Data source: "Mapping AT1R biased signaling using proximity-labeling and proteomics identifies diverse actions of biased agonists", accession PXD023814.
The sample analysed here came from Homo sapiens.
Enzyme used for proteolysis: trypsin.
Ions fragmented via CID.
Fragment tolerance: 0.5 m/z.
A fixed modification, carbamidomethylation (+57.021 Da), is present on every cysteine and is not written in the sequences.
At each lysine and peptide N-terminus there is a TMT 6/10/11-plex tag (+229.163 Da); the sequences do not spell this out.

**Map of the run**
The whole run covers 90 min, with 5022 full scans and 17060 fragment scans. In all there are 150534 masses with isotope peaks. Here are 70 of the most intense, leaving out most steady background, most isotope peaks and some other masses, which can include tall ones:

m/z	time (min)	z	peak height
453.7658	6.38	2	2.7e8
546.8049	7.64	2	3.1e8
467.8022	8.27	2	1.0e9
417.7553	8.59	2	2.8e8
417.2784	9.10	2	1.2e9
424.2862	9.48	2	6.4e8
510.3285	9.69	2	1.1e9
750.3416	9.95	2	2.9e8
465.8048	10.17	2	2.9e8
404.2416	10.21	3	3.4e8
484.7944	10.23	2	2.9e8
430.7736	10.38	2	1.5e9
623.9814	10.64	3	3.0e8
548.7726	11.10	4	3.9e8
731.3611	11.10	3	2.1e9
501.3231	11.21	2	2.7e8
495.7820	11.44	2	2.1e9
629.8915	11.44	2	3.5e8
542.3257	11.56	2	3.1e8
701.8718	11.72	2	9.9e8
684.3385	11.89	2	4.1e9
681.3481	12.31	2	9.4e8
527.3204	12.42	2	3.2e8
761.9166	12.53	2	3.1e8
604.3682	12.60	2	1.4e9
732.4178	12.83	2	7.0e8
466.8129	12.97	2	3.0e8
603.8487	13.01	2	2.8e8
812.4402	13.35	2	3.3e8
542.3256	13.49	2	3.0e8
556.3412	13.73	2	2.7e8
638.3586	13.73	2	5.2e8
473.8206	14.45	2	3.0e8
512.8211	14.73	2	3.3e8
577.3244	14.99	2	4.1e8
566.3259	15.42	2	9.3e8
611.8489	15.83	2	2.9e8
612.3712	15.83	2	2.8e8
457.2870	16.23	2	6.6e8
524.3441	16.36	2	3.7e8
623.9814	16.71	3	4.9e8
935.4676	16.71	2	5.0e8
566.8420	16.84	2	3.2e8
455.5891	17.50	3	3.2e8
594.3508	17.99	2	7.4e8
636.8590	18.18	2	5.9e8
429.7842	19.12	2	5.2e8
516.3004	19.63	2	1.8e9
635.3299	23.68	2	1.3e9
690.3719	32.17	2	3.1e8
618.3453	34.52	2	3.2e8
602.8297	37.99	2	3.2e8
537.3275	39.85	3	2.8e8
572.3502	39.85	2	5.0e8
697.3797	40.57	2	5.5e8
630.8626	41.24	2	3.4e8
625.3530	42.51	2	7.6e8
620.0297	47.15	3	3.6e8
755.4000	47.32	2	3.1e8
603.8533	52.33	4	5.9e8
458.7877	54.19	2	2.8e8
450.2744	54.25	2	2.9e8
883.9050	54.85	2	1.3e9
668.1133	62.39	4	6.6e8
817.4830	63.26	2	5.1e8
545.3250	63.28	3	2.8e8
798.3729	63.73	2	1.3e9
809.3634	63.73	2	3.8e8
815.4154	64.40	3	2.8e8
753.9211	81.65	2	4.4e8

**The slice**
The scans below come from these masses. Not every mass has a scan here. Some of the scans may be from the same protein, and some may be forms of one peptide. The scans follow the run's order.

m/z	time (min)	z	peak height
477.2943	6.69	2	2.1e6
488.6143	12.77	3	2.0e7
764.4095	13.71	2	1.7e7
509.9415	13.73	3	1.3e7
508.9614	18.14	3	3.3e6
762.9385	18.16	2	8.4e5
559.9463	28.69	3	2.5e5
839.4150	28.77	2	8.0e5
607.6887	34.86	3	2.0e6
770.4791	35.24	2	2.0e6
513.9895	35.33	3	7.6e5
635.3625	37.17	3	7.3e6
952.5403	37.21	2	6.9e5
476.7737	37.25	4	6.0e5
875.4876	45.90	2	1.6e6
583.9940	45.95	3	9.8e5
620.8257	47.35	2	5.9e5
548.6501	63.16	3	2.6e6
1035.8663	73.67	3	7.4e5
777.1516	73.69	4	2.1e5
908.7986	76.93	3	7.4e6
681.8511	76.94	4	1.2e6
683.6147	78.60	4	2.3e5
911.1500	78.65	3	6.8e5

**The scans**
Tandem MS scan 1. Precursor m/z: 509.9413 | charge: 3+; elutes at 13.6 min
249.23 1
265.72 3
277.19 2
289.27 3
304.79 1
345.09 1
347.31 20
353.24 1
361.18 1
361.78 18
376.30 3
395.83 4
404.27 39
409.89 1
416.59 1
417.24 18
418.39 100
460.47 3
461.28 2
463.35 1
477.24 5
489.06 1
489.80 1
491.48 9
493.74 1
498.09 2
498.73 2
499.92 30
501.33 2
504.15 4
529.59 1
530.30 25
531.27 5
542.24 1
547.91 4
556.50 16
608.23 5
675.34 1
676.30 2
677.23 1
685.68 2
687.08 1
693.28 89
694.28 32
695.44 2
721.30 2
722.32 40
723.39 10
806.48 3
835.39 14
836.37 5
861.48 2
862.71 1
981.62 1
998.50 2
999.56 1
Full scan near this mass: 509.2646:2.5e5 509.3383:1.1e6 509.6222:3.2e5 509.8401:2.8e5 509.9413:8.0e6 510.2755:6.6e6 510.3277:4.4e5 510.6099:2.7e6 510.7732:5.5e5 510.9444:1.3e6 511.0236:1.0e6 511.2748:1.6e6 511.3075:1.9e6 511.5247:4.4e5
Fragment ions: y(2) +NR at 289.27, y(3) +Q at 417.24, y(4) +I at 530.30, y(4)^2 at 265.72, y(5) +Y at 693.28, y(5)^2 at 347.31, y(6) +I at 806.48, b(3) +YSQ at 608.23, b(4) +N at 722.32, b(4)^2 at 361.78, b(5) +I at 835.39, b(5)^2 at 418.39, b(6) +Y at 998.50, b(6)^2 at 499.92, b(7)^2 +I at 556.50, precursor-18^3 at 504.15, y(4) M+1 at 531.27, y(5) M+1 at 694.28, b(4) M+1 at 723.39, b(5) M+1 at 836.37, b(6) M+1 at 999.56
Peptide: YSQNIYIQNR
Assignment confidence: firm
Other candidates: nothing close

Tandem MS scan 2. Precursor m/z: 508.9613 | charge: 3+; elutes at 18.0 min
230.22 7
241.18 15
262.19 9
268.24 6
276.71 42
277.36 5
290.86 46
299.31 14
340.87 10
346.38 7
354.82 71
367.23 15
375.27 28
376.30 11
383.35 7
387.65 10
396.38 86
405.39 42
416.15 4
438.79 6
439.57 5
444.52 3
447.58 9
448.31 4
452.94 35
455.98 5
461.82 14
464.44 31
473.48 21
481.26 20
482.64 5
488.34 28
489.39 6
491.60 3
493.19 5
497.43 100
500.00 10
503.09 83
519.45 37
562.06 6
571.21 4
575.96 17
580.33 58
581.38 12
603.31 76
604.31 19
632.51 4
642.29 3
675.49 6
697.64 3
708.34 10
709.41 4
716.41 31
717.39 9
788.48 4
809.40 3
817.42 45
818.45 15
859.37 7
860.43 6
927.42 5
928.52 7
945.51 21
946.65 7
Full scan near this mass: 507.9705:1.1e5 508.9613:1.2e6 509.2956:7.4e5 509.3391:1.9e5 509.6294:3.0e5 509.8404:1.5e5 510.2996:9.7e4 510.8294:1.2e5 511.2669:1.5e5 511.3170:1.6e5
Fragment ions: y(2) +SR at 262.19, y(3) +I at 375.27, y(4) +I at 488.34, y(5) +D at 603.31, y(6) +L at 716.41, y(7) +T at 817.42, y(8) +Q at 945.51, y(8)^2 at 473.48, b(1) +H at 367.23, b(2) +N at 481.26, b(2)^2 at 241.18, b(3) +V at 580.33, b(3)^2 at 290.86, b(4) +Q at 708.34, b(4)^2 at 354.82, b(5) +T at 809.40, b(5)^2 at 405.39, b(6)^2 +L at 461.82, b(7)^2 +D at 519.45, b(8)^2 +I at 575.96, b(9)^2 +I at 632.51, y(8)-17 at 928.52, b(5)-18^2 at 396.38, b(6)-18^2 at 452.94, precursor-18^3 at 503.09, y(4) M+1 at 489.39, b(3) M+1 at 581.38, y(5) M+1 at 604.31, b(4) M+1 at 709.41, y(6) M+1 at 717.39, y(7) M+1 at 818.45, y(8) M+1 at 946.65
Peptide: HNVQTLDIISR
Assignment confidence: firm
Other candidates: nothing close

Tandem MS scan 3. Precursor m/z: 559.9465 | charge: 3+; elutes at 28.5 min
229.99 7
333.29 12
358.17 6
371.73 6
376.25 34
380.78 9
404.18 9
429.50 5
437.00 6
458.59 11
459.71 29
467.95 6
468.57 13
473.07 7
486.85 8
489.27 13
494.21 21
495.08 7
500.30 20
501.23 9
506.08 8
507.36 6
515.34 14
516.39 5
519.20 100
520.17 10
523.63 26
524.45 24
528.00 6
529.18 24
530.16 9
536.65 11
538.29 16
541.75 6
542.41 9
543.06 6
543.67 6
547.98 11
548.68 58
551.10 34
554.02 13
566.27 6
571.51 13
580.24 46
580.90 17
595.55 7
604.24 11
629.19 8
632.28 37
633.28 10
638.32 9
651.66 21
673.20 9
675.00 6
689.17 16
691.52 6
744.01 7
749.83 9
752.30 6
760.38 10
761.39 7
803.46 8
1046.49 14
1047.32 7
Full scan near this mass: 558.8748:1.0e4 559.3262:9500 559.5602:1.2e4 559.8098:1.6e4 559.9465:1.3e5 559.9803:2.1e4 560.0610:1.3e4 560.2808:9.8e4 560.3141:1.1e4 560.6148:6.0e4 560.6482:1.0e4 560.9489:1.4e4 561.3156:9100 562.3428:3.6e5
Fragment ions: y(3) +GTR at 333.29, y(4) +A at 404.18, y(5) +D at 519.20, y(6) +I at 632.28, y(7) +Q at 760.38, y(7)^2 at 380.78, b(2) +WL at 529.18, b(3) +C at 689.17, b(4) +N at 803.46, b(6) +DQ at 1046.49, b(6)^2 at 523.63, b(7)^2 +I at 580.24, b(9)^2 +DA at 673.20, b(11)^2 +GT at 752.30, y(7)-18^2 at 371.73, y(10)-18^2 at 566.27, b(7)-18^2 at 571.51, precursor-18^3 at 554.02, y(5) M+1 at 520.17, b(2) M+1 at 530.16, y(6) M+1 at 633.28, b(6) M+1 at 1047.32
Peptide: WLCNDQIDAGTR
Assignment confidence: firm
Other candidates: nothing close

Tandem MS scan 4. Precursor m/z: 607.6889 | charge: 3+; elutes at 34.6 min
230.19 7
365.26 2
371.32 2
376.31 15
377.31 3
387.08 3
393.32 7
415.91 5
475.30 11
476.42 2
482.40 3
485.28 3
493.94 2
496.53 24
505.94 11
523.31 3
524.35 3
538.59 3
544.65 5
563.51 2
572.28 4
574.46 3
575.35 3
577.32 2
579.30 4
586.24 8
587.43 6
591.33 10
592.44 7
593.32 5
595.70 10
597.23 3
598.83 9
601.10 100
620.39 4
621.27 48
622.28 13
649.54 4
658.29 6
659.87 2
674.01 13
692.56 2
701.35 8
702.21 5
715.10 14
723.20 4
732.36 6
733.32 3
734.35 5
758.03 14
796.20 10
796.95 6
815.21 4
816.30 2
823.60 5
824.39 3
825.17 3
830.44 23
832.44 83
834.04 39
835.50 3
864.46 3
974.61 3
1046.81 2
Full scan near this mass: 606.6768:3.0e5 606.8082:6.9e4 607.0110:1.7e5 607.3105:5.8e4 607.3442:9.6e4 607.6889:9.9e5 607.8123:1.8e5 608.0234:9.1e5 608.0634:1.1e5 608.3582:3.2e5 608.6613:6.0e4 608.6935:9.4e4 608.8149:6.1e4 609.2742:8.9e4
Fragment ions: y(1) +K at 376.31, y(2) +V at 475.30, y(5) +PEE at 830.44, y(5)^2 at 415.91, y(6)^2 +R at 493.94, y(8)^2 +IT at 601.10, y(9)^2 +D at 658.29, y(10)^2 +I at 715.10, b(1) +Y at 393.32, b(3) +ID at 621.27, b(4) +I at 734.35, b(5) +T at 835.50, b(6)^2 +R at 496.53, b(9)^2 +PEE at 674.01, y(3)-18 at 586.24, a(1) at 365.26, y(1) M+1 at 377.31, y(2) M+1 at 476.42, b(3) M+1 at 622.28
Peptide: YIDITRPEEVK
Assignment confidence: firm
Other candidates: nothing close

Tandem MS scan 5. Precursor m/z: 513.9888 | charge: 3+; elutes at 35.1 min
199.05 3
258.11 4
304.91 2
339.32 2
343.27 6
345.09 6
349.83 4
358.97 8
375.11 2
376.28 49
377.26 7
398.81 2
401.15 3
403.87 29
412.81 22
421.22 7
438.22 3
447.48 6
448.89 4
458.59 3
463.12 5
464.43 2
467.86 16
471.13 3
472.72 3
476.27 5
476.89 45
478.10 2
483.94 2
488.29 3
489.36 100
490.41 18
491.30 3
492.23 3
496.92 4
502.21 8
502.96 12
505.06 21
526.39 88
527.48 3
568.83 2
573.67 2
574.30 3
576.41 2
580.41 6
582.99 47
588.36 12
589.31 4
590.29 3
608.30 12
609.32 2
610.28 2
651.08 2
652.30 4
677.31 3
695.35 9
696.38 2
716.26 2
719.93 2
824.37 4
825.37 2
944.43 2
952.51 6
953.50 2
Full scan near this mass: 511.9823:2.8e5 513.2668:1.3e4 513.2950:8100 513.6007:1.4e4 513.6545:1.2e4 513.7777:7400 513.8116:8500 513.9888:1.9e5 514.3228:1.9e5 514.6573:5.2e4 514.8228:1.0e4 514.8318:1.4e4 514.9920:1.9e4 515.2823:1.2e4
Fragment ions: y(1) +K at 376.28, y(2) +I at 489.36, y(3) +V at 588.36, y(4)^2 +Q at 358.97, b(1) +L at 343.27, b(4) +PPA at 608.30, b(5) +S at 695.35, b(6) +E at 824.37, b(6)^2 at 412.81, b(7) +Q at 952.51, b(7)^2 at 476.89, b(8)^2 +V at 526.39, b(9)^2 +I at 582.99, b(6)-18^2 at 403.87, b(7)-18^2 at 467.86, a(4) at 580.41, y(1) M+1 at 377.26, y(2) M+1 at 490.41, y(3) M+1 at 589.31, b(4) M+1 at 609.32, b(5) M+1 at 696.38, b(6) M+1 at 825.37, b(7) M+1 at 953.50
Peptide: LPPASEQVIK
Assignment confidence: firm
Other candidates: nothing close

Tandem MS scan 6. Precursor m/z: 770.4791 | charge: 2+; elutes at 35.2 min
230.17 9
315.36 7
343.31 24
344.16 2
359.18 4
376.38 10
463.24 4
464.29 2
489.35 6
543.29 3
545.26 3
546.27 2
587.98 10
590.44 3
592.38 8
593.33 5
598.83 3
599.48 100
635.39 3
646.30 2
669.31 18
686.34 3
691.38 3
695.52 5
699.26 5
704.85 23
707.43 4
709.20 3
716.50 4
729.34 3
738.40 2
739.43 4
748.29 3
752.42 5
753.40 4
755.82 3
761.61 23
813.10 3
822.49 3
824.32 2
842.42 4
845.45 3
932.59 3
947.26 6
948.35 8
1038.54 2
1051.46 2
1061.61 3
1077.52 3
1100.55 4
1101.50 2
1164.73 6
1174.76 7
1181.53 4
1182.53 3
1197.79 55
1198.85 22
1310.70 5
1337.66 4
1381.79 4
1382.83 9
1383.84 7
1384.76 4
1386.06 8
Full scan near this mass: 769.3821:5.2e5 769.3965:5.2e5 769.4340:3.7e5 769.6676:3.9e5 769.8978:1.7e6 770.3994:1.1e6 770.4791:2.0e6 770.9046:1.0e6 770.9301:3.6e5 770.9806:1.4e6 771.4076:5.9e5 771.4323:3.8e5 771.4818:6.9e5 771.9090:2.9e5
The same neutral mass as scan 5, in a different charge state and at about the same time. Shared peaks include scan 5's b(1), b(5), y(1) and y(2).
Fragment ions: y(1) +K at 376.38, y(2) +I at 489.35, y(4) +QV at 716.50, y(6) +SE at 932.59, y(9) +PPA at 1197.79, y(9)^2 at 599.48, b(1) +L at 343.31, b(5) at 695.52, b(9) at 1164.73, b(4)-18 at 590.44, a(1) at 315.36, precursor-18^2 at 761.61, y(9) M+1 at 1198.85
Peptide: LPPASEQVIK
Assignment confidence: firm
Other candidates: nothing close

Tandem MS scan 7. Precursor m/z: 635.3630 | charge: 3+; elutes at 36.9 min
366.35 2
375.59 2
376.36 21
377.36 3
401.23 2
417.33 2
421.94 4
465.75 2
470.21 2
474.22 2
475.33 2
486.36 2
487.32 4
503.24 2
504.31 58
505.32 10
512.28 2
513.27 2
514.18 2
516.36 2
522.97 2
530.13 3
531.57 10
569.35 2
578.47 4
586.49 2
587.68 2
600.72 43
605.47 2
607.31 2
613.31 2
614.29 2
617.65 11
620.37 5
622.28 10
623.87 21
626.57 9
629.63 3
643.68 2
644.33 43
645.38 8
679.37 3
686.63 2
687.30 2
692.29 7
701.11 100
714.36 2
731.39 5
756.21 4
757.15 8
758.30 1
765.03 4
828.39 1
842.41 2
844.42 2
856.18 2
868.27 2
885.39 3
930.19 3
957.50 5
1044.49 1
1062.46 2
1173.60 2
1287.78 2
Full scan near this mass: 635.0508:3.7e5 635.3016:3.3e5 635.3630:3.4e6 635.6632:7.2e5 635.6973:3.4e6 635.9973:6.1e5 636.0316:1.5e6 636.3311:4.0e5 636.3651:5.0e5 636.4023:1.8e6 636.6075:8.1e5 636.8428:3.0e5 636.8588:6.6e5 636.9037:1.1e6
Fragment ions: y(1) +K at 376.36, y(2) +Q at 504.31, y(3) +I at 617.65, y(4) +N at 731.39, y(4)^2 at 366.35, y(6)^2 +SE at 474.22, b(3) +SLT at 531.57, b(7) at 957.50, b(11)^2 at 701.11, b(12)^2 +Q at 765.03, y(2)-17 at 487.32, y(4)-17 at 714.36, y(5)-18 at 842.41, b(4)-18 at 626.57, b(9)-18^2 at 578.47, y(9)-17^2 or y(9)-18^2 at 622.28, b(4) or b(10)^2 at 644.33, precursor-18^3 at 629.63, y(1) M+1 at 377.36, y(2) M+1 at 505.32
Peptide: SLTIPSESENIQK
Assignment confidence: firm
Other candidates: nothing close

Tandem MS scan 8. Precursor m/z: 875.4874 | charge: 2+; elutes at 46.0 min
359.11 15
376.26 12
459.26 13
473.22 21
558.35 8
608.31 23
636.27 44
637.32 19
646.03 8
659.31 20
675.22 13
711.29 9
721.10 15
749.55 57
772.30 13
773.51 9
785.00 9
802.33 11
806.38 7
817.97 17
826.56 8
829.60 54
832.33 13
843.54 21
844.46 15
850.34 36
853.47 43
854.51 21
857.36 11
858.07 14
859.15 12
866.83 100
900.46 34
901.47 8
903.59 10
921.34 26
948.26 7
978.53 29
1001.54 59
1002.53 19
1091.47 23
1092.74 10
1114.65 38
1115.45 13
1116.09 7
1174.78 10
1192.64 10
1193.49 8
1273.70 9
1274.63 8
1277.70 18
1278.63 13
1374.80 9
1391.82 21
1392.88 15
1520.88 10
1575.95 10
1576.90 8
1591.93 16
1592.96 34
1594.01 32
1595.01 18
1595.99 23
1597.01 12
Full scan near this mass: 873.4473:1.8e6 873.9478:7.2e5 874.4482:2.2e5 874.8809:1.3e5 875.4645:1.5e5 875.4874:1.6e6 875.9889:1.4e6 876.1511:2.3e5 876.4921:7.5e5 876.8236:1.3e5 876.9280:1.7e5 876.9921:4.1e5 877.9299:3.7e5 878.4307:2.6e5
Fragment ions: y(4) at 459.26, y(5) +V at 558.35, y(6) +T at 659.31, y(7) +L at 772.30, y(8) +G at 829.60, y(9) +A at 900.46, y(10) +T at 1001.54, y(11) +L at 1114.65, y(12) +Y at 1277.70, y(13) +N at 1391.82, b(1) +E at 359.11, b(2) +N at 473.22, b(3) +Y at 636.27, b(4) +L at 749.55, b(5) +T at 850.34, b(6) +A at 921.34, b(7) +G at 978.53, b(8) +L at 1091.47, b(9) +T at 1192.64, b(13) at 1575.95, b(5)-18 at 832.33, b(10)-18 at 1273.70, a(3) at 608.31, precursor-18^2 at 866.83, b(3) M+1 at 637.32, y(9) M+1 at 901.47, y(10) M+1 at 1002.53, y(11) M+1 at 1115.45, b(9) M+1 at 1193.49, y(12) M+1 at 1278.63, y(13) M+1 at 1392.88, b(13) M+1 at 1576.90
Peptide: ENYLTAGLTVGQVR
Assignment confidence: firm
Other candidates: nothing close

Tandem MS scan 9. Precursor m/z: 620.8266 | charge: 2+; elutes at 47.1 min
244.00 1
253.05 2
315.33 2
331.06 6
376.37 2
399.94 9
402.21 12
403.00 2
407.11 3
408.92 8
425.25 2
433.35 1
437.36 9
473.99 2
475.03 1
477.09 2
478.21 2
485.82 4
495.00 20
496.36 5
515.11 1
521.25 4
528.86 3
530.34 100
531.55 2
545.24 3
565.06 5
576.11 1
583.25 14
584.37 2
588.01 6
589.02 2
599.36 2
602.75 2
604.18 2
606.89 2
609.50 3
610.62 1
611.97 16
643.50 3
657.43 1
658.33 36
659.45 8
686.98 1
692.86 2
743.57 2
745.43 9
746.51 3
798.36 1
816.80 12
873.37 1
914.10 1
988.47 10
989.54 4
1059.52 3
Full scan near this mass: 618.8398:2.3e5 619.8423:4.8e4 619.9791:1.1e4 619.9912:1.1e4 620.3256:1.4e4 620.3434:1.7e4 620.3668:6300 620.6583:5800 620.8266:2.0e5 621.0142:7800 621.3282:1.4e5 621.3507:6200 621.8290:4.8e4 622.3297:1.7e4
Fragment ions: y(2) +AY at 253.05, y(4) +GD at 425.25, y(5) +A at 496.36, y(6) +S at 583.25, b(3) +IMA at 545.24, b(4) +I at 658.33, b(5) +S at 745.43, b(8) +AGD at 988.47, b(9) +A at 1059.52, y(4)-18 at 407.11, y(6)-18 at 565.06, precursor-18^2 at 611.97, y(6) M+1 at 584.37, b(4) M+1 at 659.45, b(5) M+1 at 746.51, b(8) M+1 at 989.54
Peptide: IMAISAGDAY
Assignment confidence: firm
Other candidates: nothing close

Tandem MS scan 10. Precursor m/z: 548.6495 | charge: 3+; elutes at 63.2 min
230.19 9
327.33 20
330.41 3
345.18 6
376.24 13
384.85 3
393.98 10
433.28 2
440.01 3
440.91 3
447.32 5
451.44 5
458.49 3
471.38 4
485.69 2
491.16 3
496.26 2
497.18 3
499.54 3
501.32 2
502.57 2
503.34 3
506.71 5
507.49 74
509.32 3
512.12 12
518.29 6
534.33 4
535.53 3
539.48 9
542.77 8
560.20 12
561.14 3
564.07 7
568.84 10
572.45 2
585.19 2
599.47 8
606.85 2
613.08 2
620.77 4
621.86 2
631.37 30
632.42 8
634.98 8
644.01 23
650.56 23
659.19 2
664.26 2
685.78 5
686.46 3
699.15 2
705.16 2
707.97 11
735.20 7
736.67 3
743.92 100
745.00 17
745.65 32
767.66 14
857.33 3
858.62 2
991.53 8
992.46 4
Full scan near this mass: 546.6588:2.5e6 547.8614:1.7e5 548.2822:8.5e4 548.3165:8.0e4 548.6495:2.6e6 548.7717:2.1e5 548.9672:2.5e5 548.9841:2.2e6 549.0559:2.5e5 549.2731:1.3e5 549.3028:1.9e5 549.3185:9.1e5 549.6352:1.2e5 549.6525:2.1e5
Fragment ions: y(1) +K at 376.24, y(2) +A at 447.32, y(3) +A at 518.29, y(4) +L at 631.37, y(5)^2 +D(+21.98) at 384.85, y(8)^2 +YVL at 572.45, y(10)^2 +GV at 650.56, b(1) +D at 345.18, b(4) +GVY at 664.26, b(7)^2 +VLD(+21.98) at 507.49, b(10)^2 +LAA at 634.98, y(4) M+1 at 632.42
Peptide: DGVYVLDLAAK + a sodium ion in place of a proton (+21.982 Da) (site open)
Assignment confidence: good
Other candidates: nothing close

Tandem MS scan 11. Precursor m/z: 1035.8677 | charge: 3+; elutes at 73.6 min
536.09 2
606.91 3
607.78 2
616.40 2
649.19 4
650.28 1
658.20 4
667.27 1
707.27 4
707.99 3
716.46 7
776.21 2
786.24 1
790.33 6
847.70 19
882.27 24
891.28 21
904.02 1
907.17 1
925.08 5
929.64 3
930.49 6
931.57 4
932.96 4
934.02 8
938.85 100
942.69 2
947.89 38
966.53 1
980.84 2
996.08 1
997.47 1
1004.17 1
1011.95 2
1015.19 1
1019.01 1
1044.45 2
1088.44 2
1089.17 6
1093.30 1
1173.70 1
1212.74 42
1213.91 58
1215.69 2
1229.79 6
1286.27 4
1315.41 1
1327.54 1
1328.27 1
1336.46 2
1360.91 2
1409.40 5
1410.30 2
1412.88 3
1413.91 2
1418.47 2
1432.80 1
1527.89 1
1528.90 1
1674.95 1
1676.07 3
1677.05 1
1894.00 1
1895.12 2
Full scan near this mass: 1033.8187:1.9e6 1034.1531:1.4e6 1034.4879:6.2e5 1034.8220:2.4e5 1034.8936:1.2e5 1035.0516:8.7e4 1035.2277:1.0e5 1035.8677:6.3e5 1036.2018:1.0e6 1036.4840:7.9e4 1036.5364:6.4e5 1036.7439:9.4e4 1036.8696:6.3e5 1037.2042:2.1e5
Fragment ions: y(4) at 536.09, y(11) at 1212.74, y(11)^2 at 606.91, y(13) +SI at 1412.88, b(9)^2 at 616.40, b(11)^2 +TV at 716.46, b(13)^2 +FD at 847.70, b(14)^2 +S at 891.28, b(15)^2 +I at 947.89, b(23)^2 at 1336.46, b(14)-18^2 or b(14)-17^2 at 882.27, b(15)-18^2 or b(15)-17^2 at 938.85, y(13) M+1 at 1413.91
Peptide: QYQHGSVSDTVFDSIPANPALLTYPR
Assignment confidence: firm
Other candidates: nothing close

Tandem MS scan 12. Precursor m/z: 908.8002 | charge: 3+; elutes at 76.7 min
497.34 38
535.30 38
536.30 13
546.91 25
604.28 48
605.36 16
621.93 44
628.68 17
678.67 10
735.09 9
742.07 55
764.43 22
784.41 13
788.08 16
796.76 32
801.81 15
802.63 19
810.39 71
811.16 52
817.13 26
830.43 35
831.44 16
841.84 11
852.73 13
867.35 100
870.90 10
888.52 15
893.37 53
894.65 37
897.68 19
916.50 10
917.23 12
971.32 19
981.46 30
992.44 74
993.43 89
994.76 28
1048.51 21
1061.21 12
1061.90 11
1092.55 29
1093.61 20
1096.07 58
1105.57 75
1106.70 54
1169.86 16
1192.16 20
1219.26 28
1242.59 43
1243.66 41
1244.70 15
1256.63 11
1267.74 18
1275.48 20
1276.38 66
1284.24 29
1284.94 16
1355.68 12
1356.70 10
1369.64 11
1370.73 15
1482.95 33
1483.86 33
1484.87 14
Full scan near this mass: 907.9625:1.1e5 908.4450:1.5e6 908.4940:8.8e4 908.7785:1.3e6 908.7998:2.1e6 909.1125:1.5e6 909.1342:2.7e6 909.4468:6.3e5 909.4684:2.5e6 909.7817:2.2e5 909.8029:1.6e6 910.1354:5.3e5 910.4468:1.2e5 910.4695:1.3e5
Fragment ions: y(5) at 535.30, y(7) +ND at 764.43, y(8) +E at 893.37, y(9) +V at 992.44, y(10) +L at 1105.57, y(11) +H at 1242.59, y(11)^2 at 621.93, y(12) +L at 1355.68, y(12)^2 at 678.67, y(14)^2 +YN at 817.13, y(18)^2 at 1061.21, b(4) at 604.28, b(6) +PE at 830.43, b(7) +Y at 993.43, b(8) +V at 1092.55, b(8)^2 at 546.91, b(10) +YN at 1369.64, b(11)^2 +L at 742.07, b(12)^2 +H at 810.39, b(13)^2 +L at 867.35, b(14)^2 +V at 916.50, b(15)^2 +E at 981.46, b(21)^2 at 1275.48, y(5) M+1 at 536.30, b(4) M+1 at 605.36, b(6) M+1 at 831.44, b(8) M+1 at 1093.61, y(10) M+1 at 1106.70, y(11) M+1 at 1243.66, y(12) M+1 at 1356.70
Peptide: TSSVPEYVYNLHLVENDFVGGR
Assignment confidence: firm
Other candidates: nothing close

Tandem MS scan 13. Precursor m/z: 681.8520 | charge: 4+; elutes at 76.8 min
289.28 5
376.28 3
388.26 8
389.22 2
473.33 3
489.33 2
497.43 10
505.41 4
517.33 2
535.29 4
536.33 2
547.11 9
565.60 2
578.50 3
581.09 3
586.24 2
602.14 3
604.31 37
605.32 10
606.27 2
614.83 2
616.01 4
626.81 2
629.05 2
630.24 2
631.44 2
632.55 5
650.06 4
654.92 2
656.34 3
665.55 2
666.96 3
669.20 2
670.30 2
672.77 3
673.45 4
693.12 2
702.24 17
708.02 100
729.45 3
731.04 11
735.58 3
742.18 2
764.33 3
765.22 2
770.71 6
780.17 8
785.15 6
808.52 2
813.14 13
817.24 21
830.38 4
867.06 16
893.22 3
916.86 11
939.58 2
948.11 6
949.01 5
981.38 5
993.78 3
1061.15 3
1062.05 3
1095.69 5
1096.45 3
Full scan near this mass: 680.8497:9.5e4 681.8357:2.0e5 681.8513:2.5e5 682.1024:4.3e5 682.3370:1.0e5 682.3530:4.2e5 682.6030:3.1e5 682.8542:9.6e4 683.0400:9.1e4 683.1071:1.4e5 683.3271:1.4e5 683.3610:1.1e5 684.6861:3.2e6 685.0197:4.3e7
Same neutral mass as scan 12, in a different charge state and at about the same time. Shared peaks include scan 12's b(4), b(6), b(8)^2, b(14)^2, y(5), y(7), y(14)^2 and y(18)^2.
Fragment ions: y(3) +GGR at 289.28, y(4) +V at 388.26, y(5) +F at 535.29, y(7) +ND at 764.33, y(13)^2 at 735.58, y(14)^2 +Y at 817.24, y(16)^2 +YV at 948.11, y(18)^2 +PE at 1061.15, y(18)^3 at 708.02, b(3) +TSS at 505.41, b(4) +V at 604.31, b(6) +PE at 830.38, b(8)^2 +YV at 547.11, b(14)^2 at 916.86, b(17)^2 +END at 1095.69, y(5)-18 at 517.33, y(4) M+1 at 389.22, y(5) M+1 at 536.33, b(4) M+1 at 605.32, y(7) M+1 at 765.22
Peptide: TSSVPEYVYNLHLVENDFVGGR
Assignment confidence: firm
Other candidates: nothing close

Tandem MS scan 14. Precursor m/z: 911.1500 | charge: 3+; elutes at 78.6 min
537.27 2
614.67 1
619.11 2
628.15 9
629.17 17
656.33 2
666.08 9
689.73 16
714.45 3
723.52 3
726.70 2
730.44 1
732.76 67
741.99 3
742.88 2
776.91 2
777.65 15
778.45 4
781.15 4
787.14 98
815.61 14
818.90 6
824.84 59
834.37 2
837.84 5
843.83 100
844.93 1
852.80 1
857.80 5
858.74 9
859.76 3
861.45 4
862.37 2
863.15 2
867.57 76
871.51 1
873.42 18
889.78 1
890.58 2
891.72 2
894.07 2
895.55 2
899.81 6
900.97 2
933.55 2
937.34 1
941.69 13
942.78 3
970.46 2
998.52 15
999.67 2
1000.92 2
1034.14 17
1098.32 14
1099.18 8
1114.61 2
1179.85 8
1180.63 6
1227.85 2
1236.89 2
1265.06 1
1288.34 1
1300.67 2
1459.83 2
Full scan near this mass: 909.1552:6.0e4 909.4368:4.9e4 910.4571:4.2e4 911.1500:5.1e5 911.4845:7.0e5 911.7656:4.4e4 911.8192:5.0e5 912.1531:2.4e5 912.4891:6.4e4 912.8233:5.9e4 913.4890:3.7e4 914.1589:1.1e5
Fragment ions: b(4) at 714.45, b(7)^2 +ANK at 629.17, b(9)^2 +PE at 741.99, b(10)^2 +F at 815.61, b(11)^2 +D at 873.42, b(12)^2 +H at 941.69, b(12)^3 at 628.15, b(13)^2 +L at 998.52, b(15)^2 +AE at 1098.32, b(15)^3 at 732.76, b(16)^2 +Y at 1179.85, b(16)^3 at 787.14, b(17)^3 +L at 824.84, b(18)^3 +G at 843.83, b(19)^3 +A at 867.57, y(6) or b(13)^3 at 666.08, y(12)^2 or b(14)^3 at 689.73
Peptide: EELIANKPEFDHLAEYLGAN
Assignment confidence: firm
Other candidates: nothing close

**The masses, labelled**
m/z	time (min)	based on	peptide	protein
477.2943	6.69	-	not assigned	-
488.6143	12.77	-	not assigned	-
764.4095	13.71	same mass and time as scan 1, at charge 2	YSQNIYIQNR	PKP2
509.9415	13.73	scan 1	YSQNIYIQNR	PKP2
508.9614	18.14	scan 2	HNVQTLDIISR	PPAT
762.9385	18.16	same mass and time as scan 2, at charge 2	HNVQTLDIISR	PPAT
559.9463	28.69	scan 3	WLCNDQIDAGTR	UNC45A
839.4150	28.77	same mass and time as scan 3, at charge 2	WLCNDQIDAGTR	UNC45A
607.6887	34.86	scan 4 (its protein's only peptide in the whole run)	YIDITRPEEVK	RTN1 (rests on one peptide)
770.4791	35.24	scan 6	LPPASEQVIK	MTSS2
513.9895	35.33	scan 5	LPPASEQVIK	MTSS2
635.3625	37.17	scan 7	SLTIPSESENIQK	FARP1
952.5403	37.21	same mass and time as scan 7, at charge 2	SLTIPSESENIQK	FARP1
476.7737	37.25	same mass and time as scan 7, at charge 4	SLTIPSESENIQK	FARP1
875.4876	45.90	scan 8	ENYLTAGLTVGQVR	PKP2
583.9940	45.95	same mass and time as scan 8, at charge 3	ENYLTAGLTVGQVR	PKP2
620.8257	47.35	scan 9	IMAISAGDAY	PKP2
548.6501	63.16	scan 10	DGVYVLDLAAK + a sodium ion in place of a proton (+21.982 Da) (site open)	ACLY
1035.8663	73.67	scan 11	QYQHGSVSDTVFDSIPANPALLTYPR	PKP2
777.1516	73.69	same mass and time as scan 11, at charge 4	QYQHGSVSDTVFDSIPANPALLTYPR	PKP2
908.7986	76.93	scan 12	TSSVPEYVYNLHLVENDFVGGR	PKP2
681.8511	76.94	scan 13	TSSVPEYVYNLHLVENDFVGGR	PKP2
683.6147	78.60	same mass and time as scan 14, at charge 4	EELIANKPEFDHLAEYLGAN	PPAT
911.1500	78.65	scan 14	EELIANKPEFDHLAEYLGAN	PPAT

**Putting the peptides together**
- Scans 1, 8, 9, 11, 12 and 13: 5 peptides of Plakophilin-2 (PKP2, Q99959). These scans cover residues 80-101, 220-245, 259-272, 626-635 and 822-831 of its 881 residues.
- Scans 2 and 14: 2 peptides of Amidophosphoribosyltransferase (PPAT, Q06203). These scans cover residues 261-271 and 436-455 of its 517 residues.